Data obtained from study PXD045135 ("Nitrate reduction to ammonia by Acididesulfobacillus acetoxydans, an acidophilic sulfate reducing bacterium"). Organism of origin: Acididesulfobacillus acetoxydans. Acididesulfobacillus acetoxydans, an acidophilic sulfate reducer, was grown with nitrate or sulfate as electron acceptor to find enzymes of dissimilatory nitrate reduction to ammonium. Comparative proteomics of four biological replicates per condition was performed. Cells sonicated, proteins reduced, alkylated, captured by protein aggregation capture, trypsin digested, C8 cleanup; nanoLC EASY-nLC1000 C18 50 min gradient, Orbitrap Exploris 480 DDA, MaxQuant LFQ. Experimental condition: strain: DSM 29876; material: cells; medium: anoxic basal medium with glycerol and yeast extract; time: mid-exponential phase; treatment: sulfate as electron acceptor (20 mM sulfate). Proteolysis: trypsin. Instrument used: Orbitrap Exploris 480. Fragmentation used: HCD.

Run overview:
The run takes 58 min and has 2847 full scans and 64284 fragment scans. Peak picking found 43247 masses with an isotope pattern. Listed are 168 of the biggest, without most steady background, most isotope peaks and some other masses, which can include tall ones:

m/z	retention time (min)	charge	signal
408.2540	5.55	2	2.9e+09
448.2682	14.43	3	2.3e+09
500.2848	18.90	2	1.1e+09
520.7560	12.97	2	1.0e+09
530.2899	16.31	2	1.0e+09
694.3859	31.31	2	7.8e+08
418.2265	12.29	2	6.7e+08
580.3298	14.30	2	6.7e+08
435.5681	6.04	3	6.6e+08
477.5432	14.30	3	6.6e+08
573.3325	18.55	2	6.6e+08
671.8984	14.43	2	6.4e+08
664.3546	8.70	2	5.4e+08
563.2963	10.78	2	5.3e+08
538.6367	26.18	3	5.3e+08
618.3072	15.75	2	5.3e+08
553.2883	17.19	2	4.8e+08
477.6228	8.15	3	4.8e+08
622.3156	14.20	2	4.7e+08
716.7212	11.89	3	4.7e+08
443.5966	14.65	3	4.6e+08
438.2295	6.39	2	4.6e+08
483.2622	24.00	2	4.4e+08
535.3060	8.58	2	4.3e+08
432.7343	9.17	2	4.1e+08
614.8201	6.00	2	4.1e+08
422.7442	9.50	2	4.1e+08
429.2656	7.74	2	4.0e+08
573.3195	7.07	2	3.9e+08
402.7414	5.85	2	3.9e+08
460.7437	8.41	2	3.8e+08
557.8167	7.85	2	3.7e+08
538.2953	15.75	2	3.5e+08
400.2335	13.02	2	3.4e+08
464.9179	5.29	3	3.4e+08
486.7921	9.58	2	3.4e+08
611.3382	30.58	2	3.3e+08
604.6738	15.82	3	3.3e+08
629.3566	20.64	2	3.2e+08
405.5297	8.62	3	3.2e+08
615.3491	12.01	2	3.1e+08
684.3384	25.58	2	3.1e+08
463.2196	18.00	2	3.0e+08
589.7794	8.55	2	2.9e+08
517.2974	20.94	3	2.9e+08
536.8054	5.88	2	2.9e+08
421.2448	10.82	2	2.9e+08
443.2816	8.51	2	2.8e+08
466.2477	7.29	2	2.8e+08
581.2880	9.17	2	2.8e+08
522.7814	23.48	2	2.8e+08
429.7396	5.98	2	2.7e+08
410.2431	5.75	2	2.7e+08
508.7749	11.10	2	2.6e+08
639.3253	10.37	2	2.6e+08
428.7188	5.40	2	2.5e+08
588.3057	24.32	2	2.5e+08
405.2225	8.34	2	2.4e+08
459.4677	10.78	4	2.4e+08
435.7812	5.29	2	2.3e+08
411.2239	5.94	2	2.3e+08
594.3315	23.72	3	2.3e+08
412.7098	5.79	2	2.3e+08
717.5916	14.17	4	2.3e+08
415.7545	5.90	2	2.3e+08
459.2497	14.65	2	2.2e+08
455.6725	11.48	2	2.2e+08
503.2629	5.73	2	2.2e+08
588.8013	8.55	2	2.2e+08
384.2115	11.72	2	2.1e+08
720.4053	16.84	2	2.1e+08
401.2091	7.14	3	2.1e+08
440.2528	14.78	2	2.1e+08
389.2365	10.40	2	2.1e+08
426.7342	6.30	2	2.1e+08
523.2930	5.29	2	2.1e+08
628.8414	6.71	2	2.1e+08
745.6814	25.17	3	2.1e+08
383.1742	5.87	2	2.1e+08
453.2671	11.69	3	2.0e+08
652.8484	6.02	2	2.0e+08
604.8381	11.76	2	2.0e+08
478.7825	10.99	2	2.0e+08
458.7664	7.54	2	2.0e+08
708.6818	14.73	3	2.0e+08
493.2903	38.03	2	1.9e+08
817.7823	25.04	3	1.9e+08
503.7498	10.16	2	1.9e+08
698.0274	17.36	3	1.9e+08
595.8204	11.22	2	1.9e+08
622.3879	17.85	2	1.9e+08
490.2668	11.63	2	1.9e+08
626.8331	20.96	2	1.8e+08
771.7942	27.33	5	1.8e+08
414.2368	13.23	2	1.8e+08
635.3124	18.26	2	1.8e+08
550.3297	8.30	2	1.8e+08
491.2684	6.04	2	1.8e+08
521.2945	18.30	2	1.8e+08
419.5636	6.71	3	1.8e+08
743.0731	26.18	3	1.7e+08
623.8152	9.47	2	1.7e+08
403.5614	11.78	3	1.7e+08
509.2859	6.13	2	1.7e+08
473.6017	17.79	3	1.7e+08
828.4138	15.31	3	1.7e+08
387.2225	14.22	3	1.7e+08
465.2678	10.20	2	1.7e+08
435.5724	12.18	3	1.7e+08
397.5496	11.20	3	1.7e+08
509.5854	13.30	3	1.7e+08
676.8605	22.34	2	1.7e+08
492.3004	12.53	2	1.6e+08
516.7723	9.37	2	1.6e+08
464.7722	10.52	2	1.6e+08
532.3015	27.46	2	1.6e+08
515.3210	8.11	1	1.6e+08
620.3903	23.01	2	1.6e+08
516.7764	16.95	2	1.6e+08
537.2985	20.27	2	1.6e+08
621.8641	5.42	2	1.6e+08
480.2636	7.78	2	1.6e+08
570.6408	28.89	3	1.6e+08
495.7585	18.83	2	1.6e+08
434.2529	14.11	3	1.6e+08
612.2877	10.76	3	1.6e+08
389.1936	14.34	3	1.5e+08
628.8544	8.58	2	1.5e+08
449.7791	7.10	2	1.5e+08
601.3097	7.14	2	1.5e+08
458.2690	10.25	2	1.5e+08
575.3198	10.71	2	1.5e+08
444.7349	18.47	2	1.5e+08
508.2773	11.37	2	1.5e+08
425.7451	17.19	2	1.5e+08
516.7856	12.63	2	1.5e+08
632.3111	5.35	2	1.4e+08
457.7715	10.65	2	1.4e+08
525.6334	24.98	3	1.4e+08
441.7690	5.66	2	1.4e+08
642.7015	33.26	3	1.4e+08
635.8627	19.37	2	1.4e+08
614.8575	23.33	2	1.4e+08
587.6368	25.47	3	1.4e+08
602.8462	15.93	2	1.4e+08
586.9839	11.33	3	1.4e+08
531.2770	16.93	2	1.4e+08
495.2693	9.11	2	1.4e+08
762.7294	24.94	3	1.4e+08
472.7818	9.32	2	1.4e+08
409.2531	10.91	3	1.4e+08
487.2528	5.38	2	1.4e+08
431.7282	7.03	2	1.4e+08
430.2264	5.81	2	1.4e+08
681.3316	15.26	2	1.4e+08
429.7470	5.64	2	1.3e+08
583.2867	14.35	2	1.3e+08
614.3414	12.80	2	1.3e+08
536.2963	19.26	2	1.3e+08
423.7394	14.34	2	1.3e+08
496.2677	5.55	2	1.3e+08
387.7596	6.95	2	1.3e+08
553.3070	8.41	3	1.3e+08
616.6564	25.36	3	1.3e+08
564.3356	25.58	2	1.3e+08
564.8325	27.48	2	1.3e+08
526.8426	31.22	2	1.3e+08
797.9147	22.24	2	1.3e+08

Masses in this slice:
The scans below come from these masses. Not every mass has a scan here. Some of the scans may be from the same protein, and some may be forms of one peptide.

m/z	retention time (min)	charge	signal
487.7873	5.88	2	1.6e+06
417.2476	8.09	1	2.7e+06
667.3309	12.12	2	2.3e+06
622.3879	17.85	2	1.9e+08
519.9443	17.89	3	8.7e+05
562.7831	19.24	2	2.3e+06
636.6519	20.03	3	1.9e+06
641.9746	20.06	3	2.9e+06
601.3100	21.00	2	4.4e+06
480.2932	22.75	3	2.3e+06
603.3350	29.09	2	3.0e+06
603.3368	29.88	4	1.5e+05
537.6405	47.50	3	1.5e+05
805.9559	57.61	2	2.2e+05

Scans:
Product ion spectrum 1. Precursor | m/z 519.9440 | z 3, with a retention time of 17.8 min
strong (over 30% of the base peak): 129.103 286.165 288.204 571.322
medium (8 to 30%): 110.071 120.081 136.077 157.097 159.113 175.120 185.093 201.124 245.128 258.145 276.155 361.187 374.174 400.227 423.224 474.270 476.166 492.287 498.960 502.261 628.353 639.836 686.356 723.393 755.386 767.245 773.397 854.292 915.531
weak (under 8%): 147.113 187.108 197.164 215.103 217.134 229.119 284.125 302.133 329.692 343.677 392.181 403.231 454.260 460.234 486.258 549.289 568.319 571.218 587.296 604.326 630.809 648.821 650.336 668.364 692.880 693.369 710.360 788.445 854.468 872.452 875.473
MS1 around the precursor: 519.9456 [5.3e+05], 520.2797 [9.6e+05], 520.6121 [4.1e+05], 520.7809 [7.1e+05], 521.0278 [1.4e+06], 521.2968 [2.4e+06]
Ranking:
* VEKETVSVDPADLR (prob. 99%)
Assignments:
- 571.322: y5
- 288.204: y2
- 286.165: y5^2
- 686.356: y6
- 175.120: y1
- 474.270: y4
- 201.124: a2
- 159.113: internal VS-CO
- 258.145: internal EK
- 284.125: internal DPA
- 403.231: y3
- 302.133: internal SVD
- 486.258: b4
- 854.468: b8-H2O
- 872.452: y8
- 215.103: internal VD
- 187.108: internal VS
- 229.119: b2
- 343.677: y6^2
- 668.364: b6-H2O

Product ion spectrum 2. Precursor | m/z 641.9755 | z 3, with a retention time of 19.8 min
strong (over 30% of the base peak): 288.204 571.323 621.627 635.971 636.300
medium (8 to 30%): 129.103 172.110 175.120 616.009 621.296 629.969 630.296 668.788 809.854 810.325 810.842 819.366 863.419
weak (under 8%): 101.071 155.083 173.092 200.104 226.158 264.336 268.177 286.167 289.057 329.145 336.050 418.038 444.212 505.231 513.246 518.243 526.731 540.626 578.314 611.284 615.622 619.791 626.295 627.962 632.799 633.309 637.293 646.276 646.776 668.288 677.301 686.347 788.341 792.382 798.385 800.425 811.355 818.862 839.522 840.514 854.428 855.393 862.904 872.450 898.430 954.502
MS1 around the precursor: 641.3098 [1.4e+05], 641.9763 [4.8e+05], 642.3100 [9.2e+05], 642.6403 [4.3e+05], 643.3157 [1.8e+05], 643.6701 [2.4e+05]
Compared with scan 1, this peptide measures about 366.09 Da heavier. The peaks in common include that scan's y1, y2, y5, y5^2, y6 and y8.
Ranking:
* QAEVEKETVSVDPADLR and a calcium ion in place of two protons (+37.947 Da), position not fixed by the fragments (prob. 90%)
Assignments:
- 636.300: precursor-NH3^3
- 288.204: y2
- 571.323: y5
- 635.971: precursor-H2O^3
- 668.788: b12-NH3^2
- 809.854: b15-H2O^2
- 175.120: y1
- 819.366: b15^2 13C
- 172.110: a2
- 686.347: y6
- 872.450: y8
- 798.385: y14^2
- 862.904: y15^2
- 200.104: b2
- 101.071: a1
- 854.428: y8-H2O
- 526.731: b9^2
- 818.862: b15^2
- 898.430: y16^2
- 677.301: b12^2
- 668.288: b12-H2O^2
- 954.502: y9-NH3
- 329.145: b3
- 619.791: b11^2
- 286.167: y5^2

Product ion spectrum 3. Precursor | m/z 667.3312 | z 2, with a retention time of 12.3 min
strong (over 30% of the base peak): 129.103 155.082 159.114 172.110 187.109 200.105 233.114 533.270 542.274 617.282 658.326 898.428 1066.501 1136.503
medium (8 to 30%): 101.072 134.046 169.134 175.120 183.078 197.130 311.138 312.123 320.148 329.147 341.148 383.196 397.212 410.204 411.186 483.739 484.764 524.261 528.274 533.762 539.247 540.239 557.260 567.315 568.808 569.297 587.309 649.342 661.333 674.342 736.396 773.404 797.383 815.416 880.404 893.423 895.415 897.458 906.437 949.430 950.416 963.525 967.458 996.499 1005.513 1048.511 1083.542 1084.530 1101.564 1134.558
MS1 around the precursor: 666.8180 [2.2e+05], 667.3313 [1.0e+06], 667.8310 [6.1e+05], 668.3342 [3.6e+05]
Ranking:
* QAEVEKETVSVD (prob. 99%)
Assignments:
- 187.109: internal VS
- 658.326: precursor-H2O^2
- 159.114: internal VS-CO
- 233.114: y2
- 200.105: b2
- 172.110: a2
- 898.428: b8-NH3
- 542.274: b10-H2O^2
- 312.123: b3-NH3
- 101.072: a1
- 539.247: b5-H2O
- 329.147: b3
- 906.437: y8
- 1134.558: y10
- 1084.530: b10-NH3
- 320.148: y3
- 996.499: b9-H2O
- 540.239: b5-NH3
- 1083.542: b10-H2O
- 411.186: b4-NH3
- 134.046: y1
- 410.204: b4-H2O
- 1005.513: y9
- 183.078: b2-NH3
- 557.260: b5
- 311.138: b3-H2O

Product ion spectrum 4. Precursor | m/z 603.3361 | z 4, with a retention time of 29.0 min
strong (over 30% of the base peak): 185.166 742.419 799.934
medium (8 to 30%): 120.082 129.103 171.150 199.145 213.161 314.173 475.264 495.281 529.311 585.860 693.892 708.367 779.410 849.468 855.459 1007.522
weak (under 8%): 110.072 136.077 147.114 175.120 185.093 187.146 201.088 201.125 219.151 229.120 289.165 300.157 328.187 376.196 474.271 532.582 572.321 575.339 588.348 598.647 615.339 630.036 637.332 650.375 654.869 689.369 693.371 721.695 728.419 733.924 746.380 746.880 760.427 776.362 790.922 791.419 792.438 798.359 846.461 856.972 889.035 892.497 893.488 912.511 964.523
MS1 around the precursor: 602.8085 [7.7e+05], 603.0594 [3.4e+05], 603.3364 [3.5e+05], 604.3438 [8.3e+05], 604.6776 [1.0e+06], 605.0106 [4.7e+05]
Ranking:
* EVALATSKRPELVEADIIVSGGR (prob. 90%)
Assignments:
- 855.459: b16^2
- 475.264: y5
- 175.120: y1
- 376.196: y4
- 201.125: a2
- 588.348: y6
- 300.157: b3
- 846.461: b16-H2O^2
- 229.120: b2
- 289.165: y3
Likely also present: VVDLAAYVAER [z=2] - b2 199.145, b3 314.173, y4 474.271, y5 637.332, y6 708.367, y7 779.410, y8 892.497, y9 1007.522

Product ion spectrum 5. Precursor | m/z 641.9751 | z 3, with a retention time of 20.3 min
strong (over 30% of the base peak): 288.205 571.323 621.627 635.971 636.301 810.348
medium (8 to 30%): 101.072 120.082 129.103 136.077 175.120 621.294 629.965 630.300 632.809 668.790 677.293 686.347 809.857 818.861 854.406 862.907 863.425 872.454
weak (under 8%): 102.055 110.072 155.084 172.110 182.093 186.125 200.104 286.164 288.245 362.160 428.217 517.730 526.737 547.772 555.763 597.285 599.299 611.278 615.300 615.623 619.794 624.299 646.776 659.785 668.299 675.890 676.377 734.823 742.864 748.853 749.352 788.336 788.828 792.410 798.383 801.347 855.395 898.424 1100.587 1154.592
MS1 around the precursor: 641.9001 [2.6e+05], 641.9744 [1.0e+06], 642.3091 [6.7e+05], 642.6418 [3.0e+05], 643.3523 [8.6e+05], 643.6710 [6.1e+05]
The same precursor as scan 2. The peaks in common include that scan's y2, y5, y5^2, y6, y8, y14^2, y15^2 and y16^2.
Ranking:
* QAEVEKETVSVDPADLR, carrying a calcium ion in place of two protons (+37.947 Da) at an undetermined site (prob. 90%)
Assignments:
- 636.301: precursor-NH3^3
- 288.205: y2
- 635.971: precursor-H2O^3
- 571.323: y5
- 810.348: b15-NH3^2
- 668.790: b12-NH3^2
- 175.120: y1
- 862.907: y15^2
- 818.861: b15^2
- 854.406: y15-NH3^2
- 872.454: y8
- 686.347: y6
- 101.072: a1
- 809.857: b15-H2O^2
- 677.293: b12^2
- 668.299: b12-H2O^2
- 798.383: y14^2
- 517.730: b9-H2O^2
- 526.737: b9^2
- 200.104: b2
- 102.055: imm. E
- 898.424: y16^2
- 172.110: a2
- 611.278: b11-NH3^2
- 286.164: y5^2
- 749.352: y13^2 13C
- 748.853: y13^2
- 362.160: b6^2
- 619.794: b11^2
- 182.093: b2-H2O
- 428.217: b4

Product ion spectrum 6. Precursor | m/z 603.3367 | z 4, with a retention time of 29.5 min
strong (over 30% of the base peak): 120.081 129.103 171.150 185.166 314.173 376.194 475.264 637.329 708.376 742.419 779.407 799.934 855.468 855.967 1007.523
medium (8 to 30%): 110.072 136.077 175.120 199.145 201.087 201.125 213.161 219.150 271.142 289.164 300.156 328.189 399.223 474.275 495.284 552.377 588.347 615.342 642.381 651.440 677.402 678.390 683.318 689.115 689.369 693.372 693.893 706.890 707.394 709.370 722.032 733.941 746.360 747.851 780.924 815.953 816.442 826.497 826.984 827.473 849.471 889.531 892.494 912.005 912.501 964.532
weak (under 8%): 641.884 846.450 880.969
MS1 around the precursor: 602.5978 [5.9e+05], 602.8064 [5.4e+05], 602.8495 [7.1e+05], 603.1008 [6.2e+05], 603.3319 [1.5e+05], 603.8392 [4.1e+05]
The same precursor as scan 4. Shared peaks include scan 4's b3, b16^2, y1, y3, y4, y5 and y6.
Ranking:
* EVALATSKRPELVEADIIVSGGR (prob. 90%)
Assignments:
- 855.967: b16^2 13C
- 855.468: b16^2
- 475.264: y5
- 376.194: y4
- 175.120: y1
- 912.501: b17^2 13C
- 201.125: a2
- 289.164: y3
- 300.156: b3
- 588.347: y6
- 912.005: b17^2
- 846.450: b16-H2O^2
Likely also present: VVDLAAYVAER [z=2] - b2 199.145, b3 314.173, y5 637.329, y7 779.407, y8 892.494, y9 1007.523

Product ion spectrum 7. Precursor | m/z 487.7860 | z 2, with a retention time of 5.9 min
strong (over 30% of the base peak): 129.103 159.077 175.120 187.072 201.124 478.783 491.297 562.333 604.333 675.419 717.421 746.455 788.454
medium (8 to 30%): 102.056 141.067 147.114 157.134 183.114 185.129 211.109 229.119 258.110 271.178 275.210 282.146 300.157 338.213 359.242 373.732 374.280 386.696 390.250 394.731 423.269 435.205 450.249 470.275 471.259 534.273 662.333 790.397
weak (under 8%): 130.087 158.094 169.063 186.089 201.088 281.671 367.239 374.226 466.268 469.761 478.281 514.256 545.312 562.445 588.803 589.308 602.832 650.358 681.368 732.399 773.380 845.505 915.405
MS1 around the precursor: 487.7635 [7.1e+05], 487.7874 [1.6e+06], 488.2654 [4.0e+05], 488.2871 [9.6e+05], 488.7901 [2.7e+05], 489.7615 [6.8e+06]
Relative to scan 4, the neutral mass is about 1435.76 Da lighter. Shared peaks include that scan's b2, b3 and y1.
Ranking:
* EVALATSKR (prob. 99%)
Assignments:
- 562.333: y5
- 746.455: y7
- 201.124: a2
- 675.419: y6
- 478.783: precursor-H2O^2
- 175.120: y1
- 491.297: y4
- 373.732: y7^2
- 229.119: b2
- 157.134: internal AL-CO
- 300.157: b3
- 282.146: b3-H2O
- 338.213: y6^2
- 185.129: internal AL
- 390.250: y3
- 102.056: a1
- 211.109: b2-H2O
- 423.269: y8^2
- 281.671: y5^2
- 158.094: y1-NH3
- 545.312: y5-NH3
- 466.268: b5-H2O

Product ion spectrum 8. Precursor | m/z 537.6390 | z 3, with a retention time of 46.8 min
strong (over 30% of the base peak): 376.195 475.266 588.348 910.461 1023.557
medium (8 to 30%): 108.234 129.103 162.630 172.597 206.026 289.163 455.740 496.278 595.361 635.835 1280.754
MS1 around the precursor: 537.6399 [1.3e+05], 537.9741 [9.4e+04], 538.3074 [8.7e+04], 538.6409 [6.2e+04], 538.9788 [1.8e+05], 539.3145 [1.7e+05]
Compared with scan 4, the neutral mass is about 799.42 Da lighter. Shared peaks include scan 4's y3, y4, y5 and y6. Shifted by that mass, divided by the ion's charge: scan 4's b16^2 to 455.740 (b8^2 here).
Ranking:
* RPELVEADIIVSGGR (prob. 99%)
Assignments:
- 475.266: y5
- 910.461: b8
- 1023.557: b9
- 588.348: y6
- 376.195: y4
- 455.740: b8^2
- 496.278: b4
- 595.361: b5
- 289.163: y3

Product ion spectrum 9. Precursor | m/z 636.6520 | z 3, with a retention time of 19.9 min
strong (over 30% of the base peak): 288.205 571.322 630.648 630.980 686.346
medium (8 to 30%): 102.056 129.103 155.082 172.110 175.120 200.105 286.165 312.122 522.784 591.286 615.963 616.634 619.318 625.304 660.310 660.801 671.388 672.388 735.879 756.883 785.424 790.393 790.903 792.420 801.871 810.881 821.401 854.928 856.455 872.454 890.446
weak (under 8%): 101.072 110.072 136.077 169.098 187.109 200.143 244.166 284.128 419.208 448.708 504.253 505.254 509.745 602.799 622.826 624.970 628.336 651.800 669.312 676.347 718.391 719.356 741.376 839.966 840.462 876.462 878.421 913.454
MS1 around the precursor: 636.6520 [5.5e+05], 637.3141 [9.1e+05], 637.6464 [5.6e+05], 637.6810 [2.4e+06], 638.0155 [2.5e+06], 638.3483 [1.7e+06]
Against scan 5, this peptide measures about 15.97 Da lighter. Recurring here: that scan's b2, y1, y2, y5, y5^2, y6 and y8. Shifted by that mass, divided by the ion's charge: scan 5's b12^2 to 669.312, b15^2 to 810.881, y14^2 to 790.393, y15^2 to 854.928, y16^2 to 890.446.
Ranking:
* QAEVEKETVSVDPADLR plus a sodium ion in place of a proton (+21.982 Da), site not determined (prob. 90%)
Assignments:
- 288.205: y2
- 630.980: precursor-NH3^3
- 571.322: y5
- 630.648: precursor-H2O^3
- 686.346: y6
- 801.871: b15-H2O^2
- 872.454: y8
- 660.801: b12-NH3^2
- 854.928: y15^2
- 660.310: b12-H2O^2
- 175.120: y1
- 785.424: y7
- 286.165: y5^2
- 102.056: imm. E
- 312.122: b3-NH3
- 172.110: a2
- 810.881: b15^2
- 790.393: y14^2
- 200.105: b2
- 890.446: y16^2
- 676.347: y12^2
- 602.799: b11-H2O^2
- 284.128: internal DPA
- 509.745: b9-H2O^2
- 669.312: b12^2
- 169.098: internal PA
- 101.072: a1
- 187.109: internal VS

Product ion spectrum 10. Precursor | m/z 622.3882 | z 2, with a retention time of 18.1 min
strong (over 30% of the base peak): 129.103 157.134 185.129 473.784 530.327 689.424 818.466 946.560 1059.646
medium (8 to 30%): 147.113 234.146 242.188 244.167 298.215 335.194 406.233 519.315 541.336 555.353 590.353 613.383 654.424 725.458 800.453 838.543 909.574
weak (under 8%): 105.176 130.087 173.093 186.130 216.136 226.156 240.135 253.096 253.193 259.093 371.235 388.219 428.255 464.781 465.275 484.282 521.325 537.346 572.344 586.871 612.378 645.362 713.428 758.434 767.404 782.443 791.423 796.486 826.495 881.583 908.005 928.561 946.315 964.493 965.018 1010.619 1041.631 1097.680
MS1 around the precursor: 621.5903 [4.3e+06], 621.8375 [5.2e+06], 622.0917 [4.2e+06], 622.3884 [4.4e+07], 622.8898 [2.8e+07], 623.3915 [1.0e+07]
Ranking:
* AIIKEVALATSK (prob. 99%)
Assignments:
- 818.466: y8
- 129.103: y1-H2O
- 946.560: y9
- 157.134: a2
- 185.129: b2
- 530.327: y10^2
- 473.784: y9^2
- 1059.646: y10
- 689.424: y7
- 234.146: y2
- 242.188: internal IK
- 590.353: y6
- 335.194: y3
- 725.458: b7
- 406.233: y4
- 800.453: y8-H2O
- 147.113: y1
- 613.383: precursor-H2O^2
- 555.353: b5
- 519.315: y5
- 838.543: b8
- 654.424: b6
- 909.574: b9
- 298.215: b3
- 586.871: y11^2
- 521.325: y10-H2O^2
- 465.275: y9-NH3^2
- 216.136: y2-H2O
- 130.087: y1-NH3
- 1041.631: y10-H2O
- 428.255: internal KEVA
- 173.093: internal AT
- 572.344: y6-H2O
- 537.346: b5-H2O
- 388.219: y4-H2O
- 464.781: y9-H2O^2
- 881.583: a9

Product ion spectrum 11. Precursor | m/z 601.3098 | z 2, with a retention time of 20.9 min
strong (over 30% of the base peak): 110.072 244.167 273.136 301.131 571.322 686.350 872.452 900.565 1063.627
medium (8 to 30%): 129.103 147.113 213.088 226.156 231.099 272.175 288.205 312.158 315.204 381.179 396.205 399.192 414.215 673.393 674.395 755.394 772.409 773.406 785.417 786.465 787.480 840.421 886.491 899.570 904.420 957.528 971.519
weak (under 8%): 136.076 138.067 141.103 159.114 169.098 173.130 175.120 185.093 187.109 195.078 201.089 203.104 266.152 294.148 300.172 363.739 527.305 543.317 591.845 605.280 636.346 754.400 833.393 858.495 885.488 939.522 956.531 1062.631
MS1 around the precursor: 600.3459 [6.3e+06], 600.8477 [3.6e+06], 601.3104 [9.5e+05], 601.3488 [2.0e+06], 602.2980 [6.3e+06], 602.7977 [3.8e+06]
Relative to scan 1, this peptide measures about 356.21 Da lighter. Recurring here: scan 1's y1, y2, y5, y6 and y8.
Ranking:
* ETVSVDPADLR (prob. 99%)
Assignments:
- 571.322: y5
- 872.452: y8
- 686.350: y6
- 288.205: y2
- 213.088: b2-H2O
- 785.417: y7
- 399.192: b4-H2O
- 312.158: b3-H2O
- 971.519: y9
- 231.099: b2
- 203.104: a2
- 175.120: y1
Likely also present: HYLLSSALAPK [z=2] - y1 147.113, y2 244.167, b2 301.131, y3 315.204, b3 414.215, y7 673.393, b8 885.488, b9 956.531, y10 1062.631

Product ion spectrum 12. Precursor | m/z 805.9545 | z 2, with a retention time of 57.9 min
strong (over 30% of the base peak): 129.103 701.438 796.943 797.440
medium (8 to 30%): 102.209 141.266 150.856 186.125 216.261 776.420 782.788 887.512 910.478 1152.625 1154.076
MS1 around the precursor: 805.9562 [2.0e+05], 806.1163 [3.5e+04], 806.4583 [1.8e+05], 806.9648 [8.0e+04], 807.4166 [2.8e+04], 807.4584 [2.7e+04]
Ranking:
* RPELVEADIIVSGGR (prob. 60%)
Assignments:
- 797.440: precursor-NH3^2
- 796.943: precursor-H2O^2
- 701.438: y7
- 910.478: b8

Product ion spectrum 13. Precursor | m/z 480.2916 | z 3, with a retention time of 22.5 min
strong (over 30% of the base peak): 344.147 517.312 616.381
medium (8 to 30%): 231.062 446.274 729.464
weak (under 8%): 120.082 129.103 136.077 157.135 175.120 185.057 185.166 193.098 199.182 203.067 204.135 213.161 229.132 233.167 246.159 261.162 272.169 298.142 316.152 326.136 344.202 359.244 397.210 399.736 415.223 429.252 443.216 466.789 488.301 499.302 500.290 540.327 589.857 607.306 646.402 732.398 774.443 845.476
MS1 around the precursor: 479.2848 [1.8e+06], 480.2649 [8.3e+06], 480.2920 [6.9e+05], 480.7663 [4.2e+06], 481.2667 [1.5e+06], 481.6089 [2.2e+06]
Ranking:
* FLVFKRPIYAGK (prob. 90%)
Assignments:
- 589.857: y10^2
- 120.082: imm. F
- 233.167: a2
- 540.327: y9^2
- 646.402: y11^2
- 129.103: y1-H2O
- 261.162: b2
- 204.135: y2
- 136.077: imm. Y
- 466.789: y8^2
Likely also present: DDLVASIAR [z=2] - y1 175.120, b2 231.062, y2 246.159, b3 344.147, y3 359.244, b4 443.216, y4 446.274, y5 517.312, y6 616.381, y7 729.464

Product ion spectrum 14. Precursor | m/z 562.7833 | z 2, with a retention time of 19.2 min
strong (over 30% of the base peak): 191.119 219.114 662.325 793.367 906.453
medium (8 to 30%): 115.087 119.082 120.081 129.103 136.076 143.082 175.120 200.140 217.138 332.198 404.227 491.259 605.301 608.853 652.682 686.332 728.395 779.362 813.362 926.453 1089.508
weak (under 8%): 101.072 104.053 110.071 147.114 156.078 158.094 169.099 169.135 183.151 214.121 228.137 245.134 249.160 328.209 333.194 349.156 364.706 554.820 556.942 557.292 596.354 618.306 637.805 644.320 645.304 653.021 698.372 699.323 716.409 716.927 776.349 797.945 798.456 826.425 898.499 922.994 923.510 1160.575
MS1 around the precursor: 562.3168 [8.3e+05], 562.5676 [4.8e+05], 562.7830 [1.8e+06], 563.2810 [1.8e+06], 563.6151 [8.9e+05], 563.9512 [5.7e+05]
Ranking:
* AFLMGNSATGR (prob. 99%)
Assignments:
- 662.325: y7
- 793.367: y8
- 219.114: b2
- 191.119: a2
- 906.453: y9
- 332.198: b3
- 120.081: imm. F
- 605.301: y6
- 217.138: internal LM-CO
- 491.259: y5
- 175.120: y1
- 404.227: y4
- 104.053: imm. M
- 645.304: y7-NH3
- 158.094: y1-NH3
- 245.134: internal LM
- 644.320: y7-H2O

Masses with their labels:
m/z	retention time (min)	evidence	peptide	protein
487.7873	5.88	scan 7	EVALATSKR	Electron transfer flavoprotein subunit alpha (A0A8S0WVS4)
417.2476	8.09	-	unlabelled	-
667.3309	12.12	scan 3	QAEVEKETVSVD	Electron transfer flavoprotein subunit alpha (A0A8S0WVS4)
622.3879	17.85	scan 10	AIIKEVALATSK	Electron transfer flavoprotein subunit alpha (A0A8S0WVS4)
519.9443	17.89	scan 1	VEKETVSVDPADLR	Electron transfer flavoprotein subunit alpha (A0A8S0WVS4)
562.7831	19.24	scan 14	AFLMGNSATGR	Electron transfer flavoprotein subunit alpha (A0A8S0WVS4)
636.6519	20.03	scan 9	QAEVEKETVSVDPADLR + a sodium ion in place of a proton (+21.982 Da) (site open)	Electron transfer flavoprotein subunit alpha (A0A8S0WVS4)
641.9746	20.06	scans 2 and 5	QAEVEKETVSVDPADLR with a calcium ion in place of two protons (+37.947 Da); the site is not settled	Electron transfer flavoprotein subunit alpha (A0A8S0WVS4)
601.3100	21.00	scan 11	ETVSVDPADLR	Electron transfer flavoprotein subunit alpha (A0A8S0WVS4)
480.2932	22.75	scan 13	FLVFKRPIYAGK	Electron transfer flavoprotein subunit alpha (A0A8S0WVS4)
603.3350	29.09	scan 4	EVALATSKRPELVEADIIVSGGR	Electron transfer flavoprotein subunit alpha (A0A8S0WVS4)
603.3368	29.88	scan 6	EVALATSKRPELVEADIIVSGGR	Electron transfer flavoprotein subunit alpha (A0A8S0WVS4)
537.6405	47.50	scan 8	RPELVEADIIVSGGR	Electron transfer flavoprotein subunit alpha (A0A8S0WVS4)
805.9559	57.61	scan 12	RPELVEADIIVSGGR (uncertain)	Electron transfer flavoprotein subunit alpha (A0A8S0WVS4), if the peptide is right

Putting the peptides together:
- Scans 1, 2, 3, 4, 5, 6, 7, 8, 9, 10, 11, 13 and 14: 10 peptides of Electron transfer flavoprotein subunit alpha (DEACI_0460, A0A8S0WVS4). These scans cover residues 93-103, 131-142 and 173-216 of its 329 residues. Scan 12 may belong here too.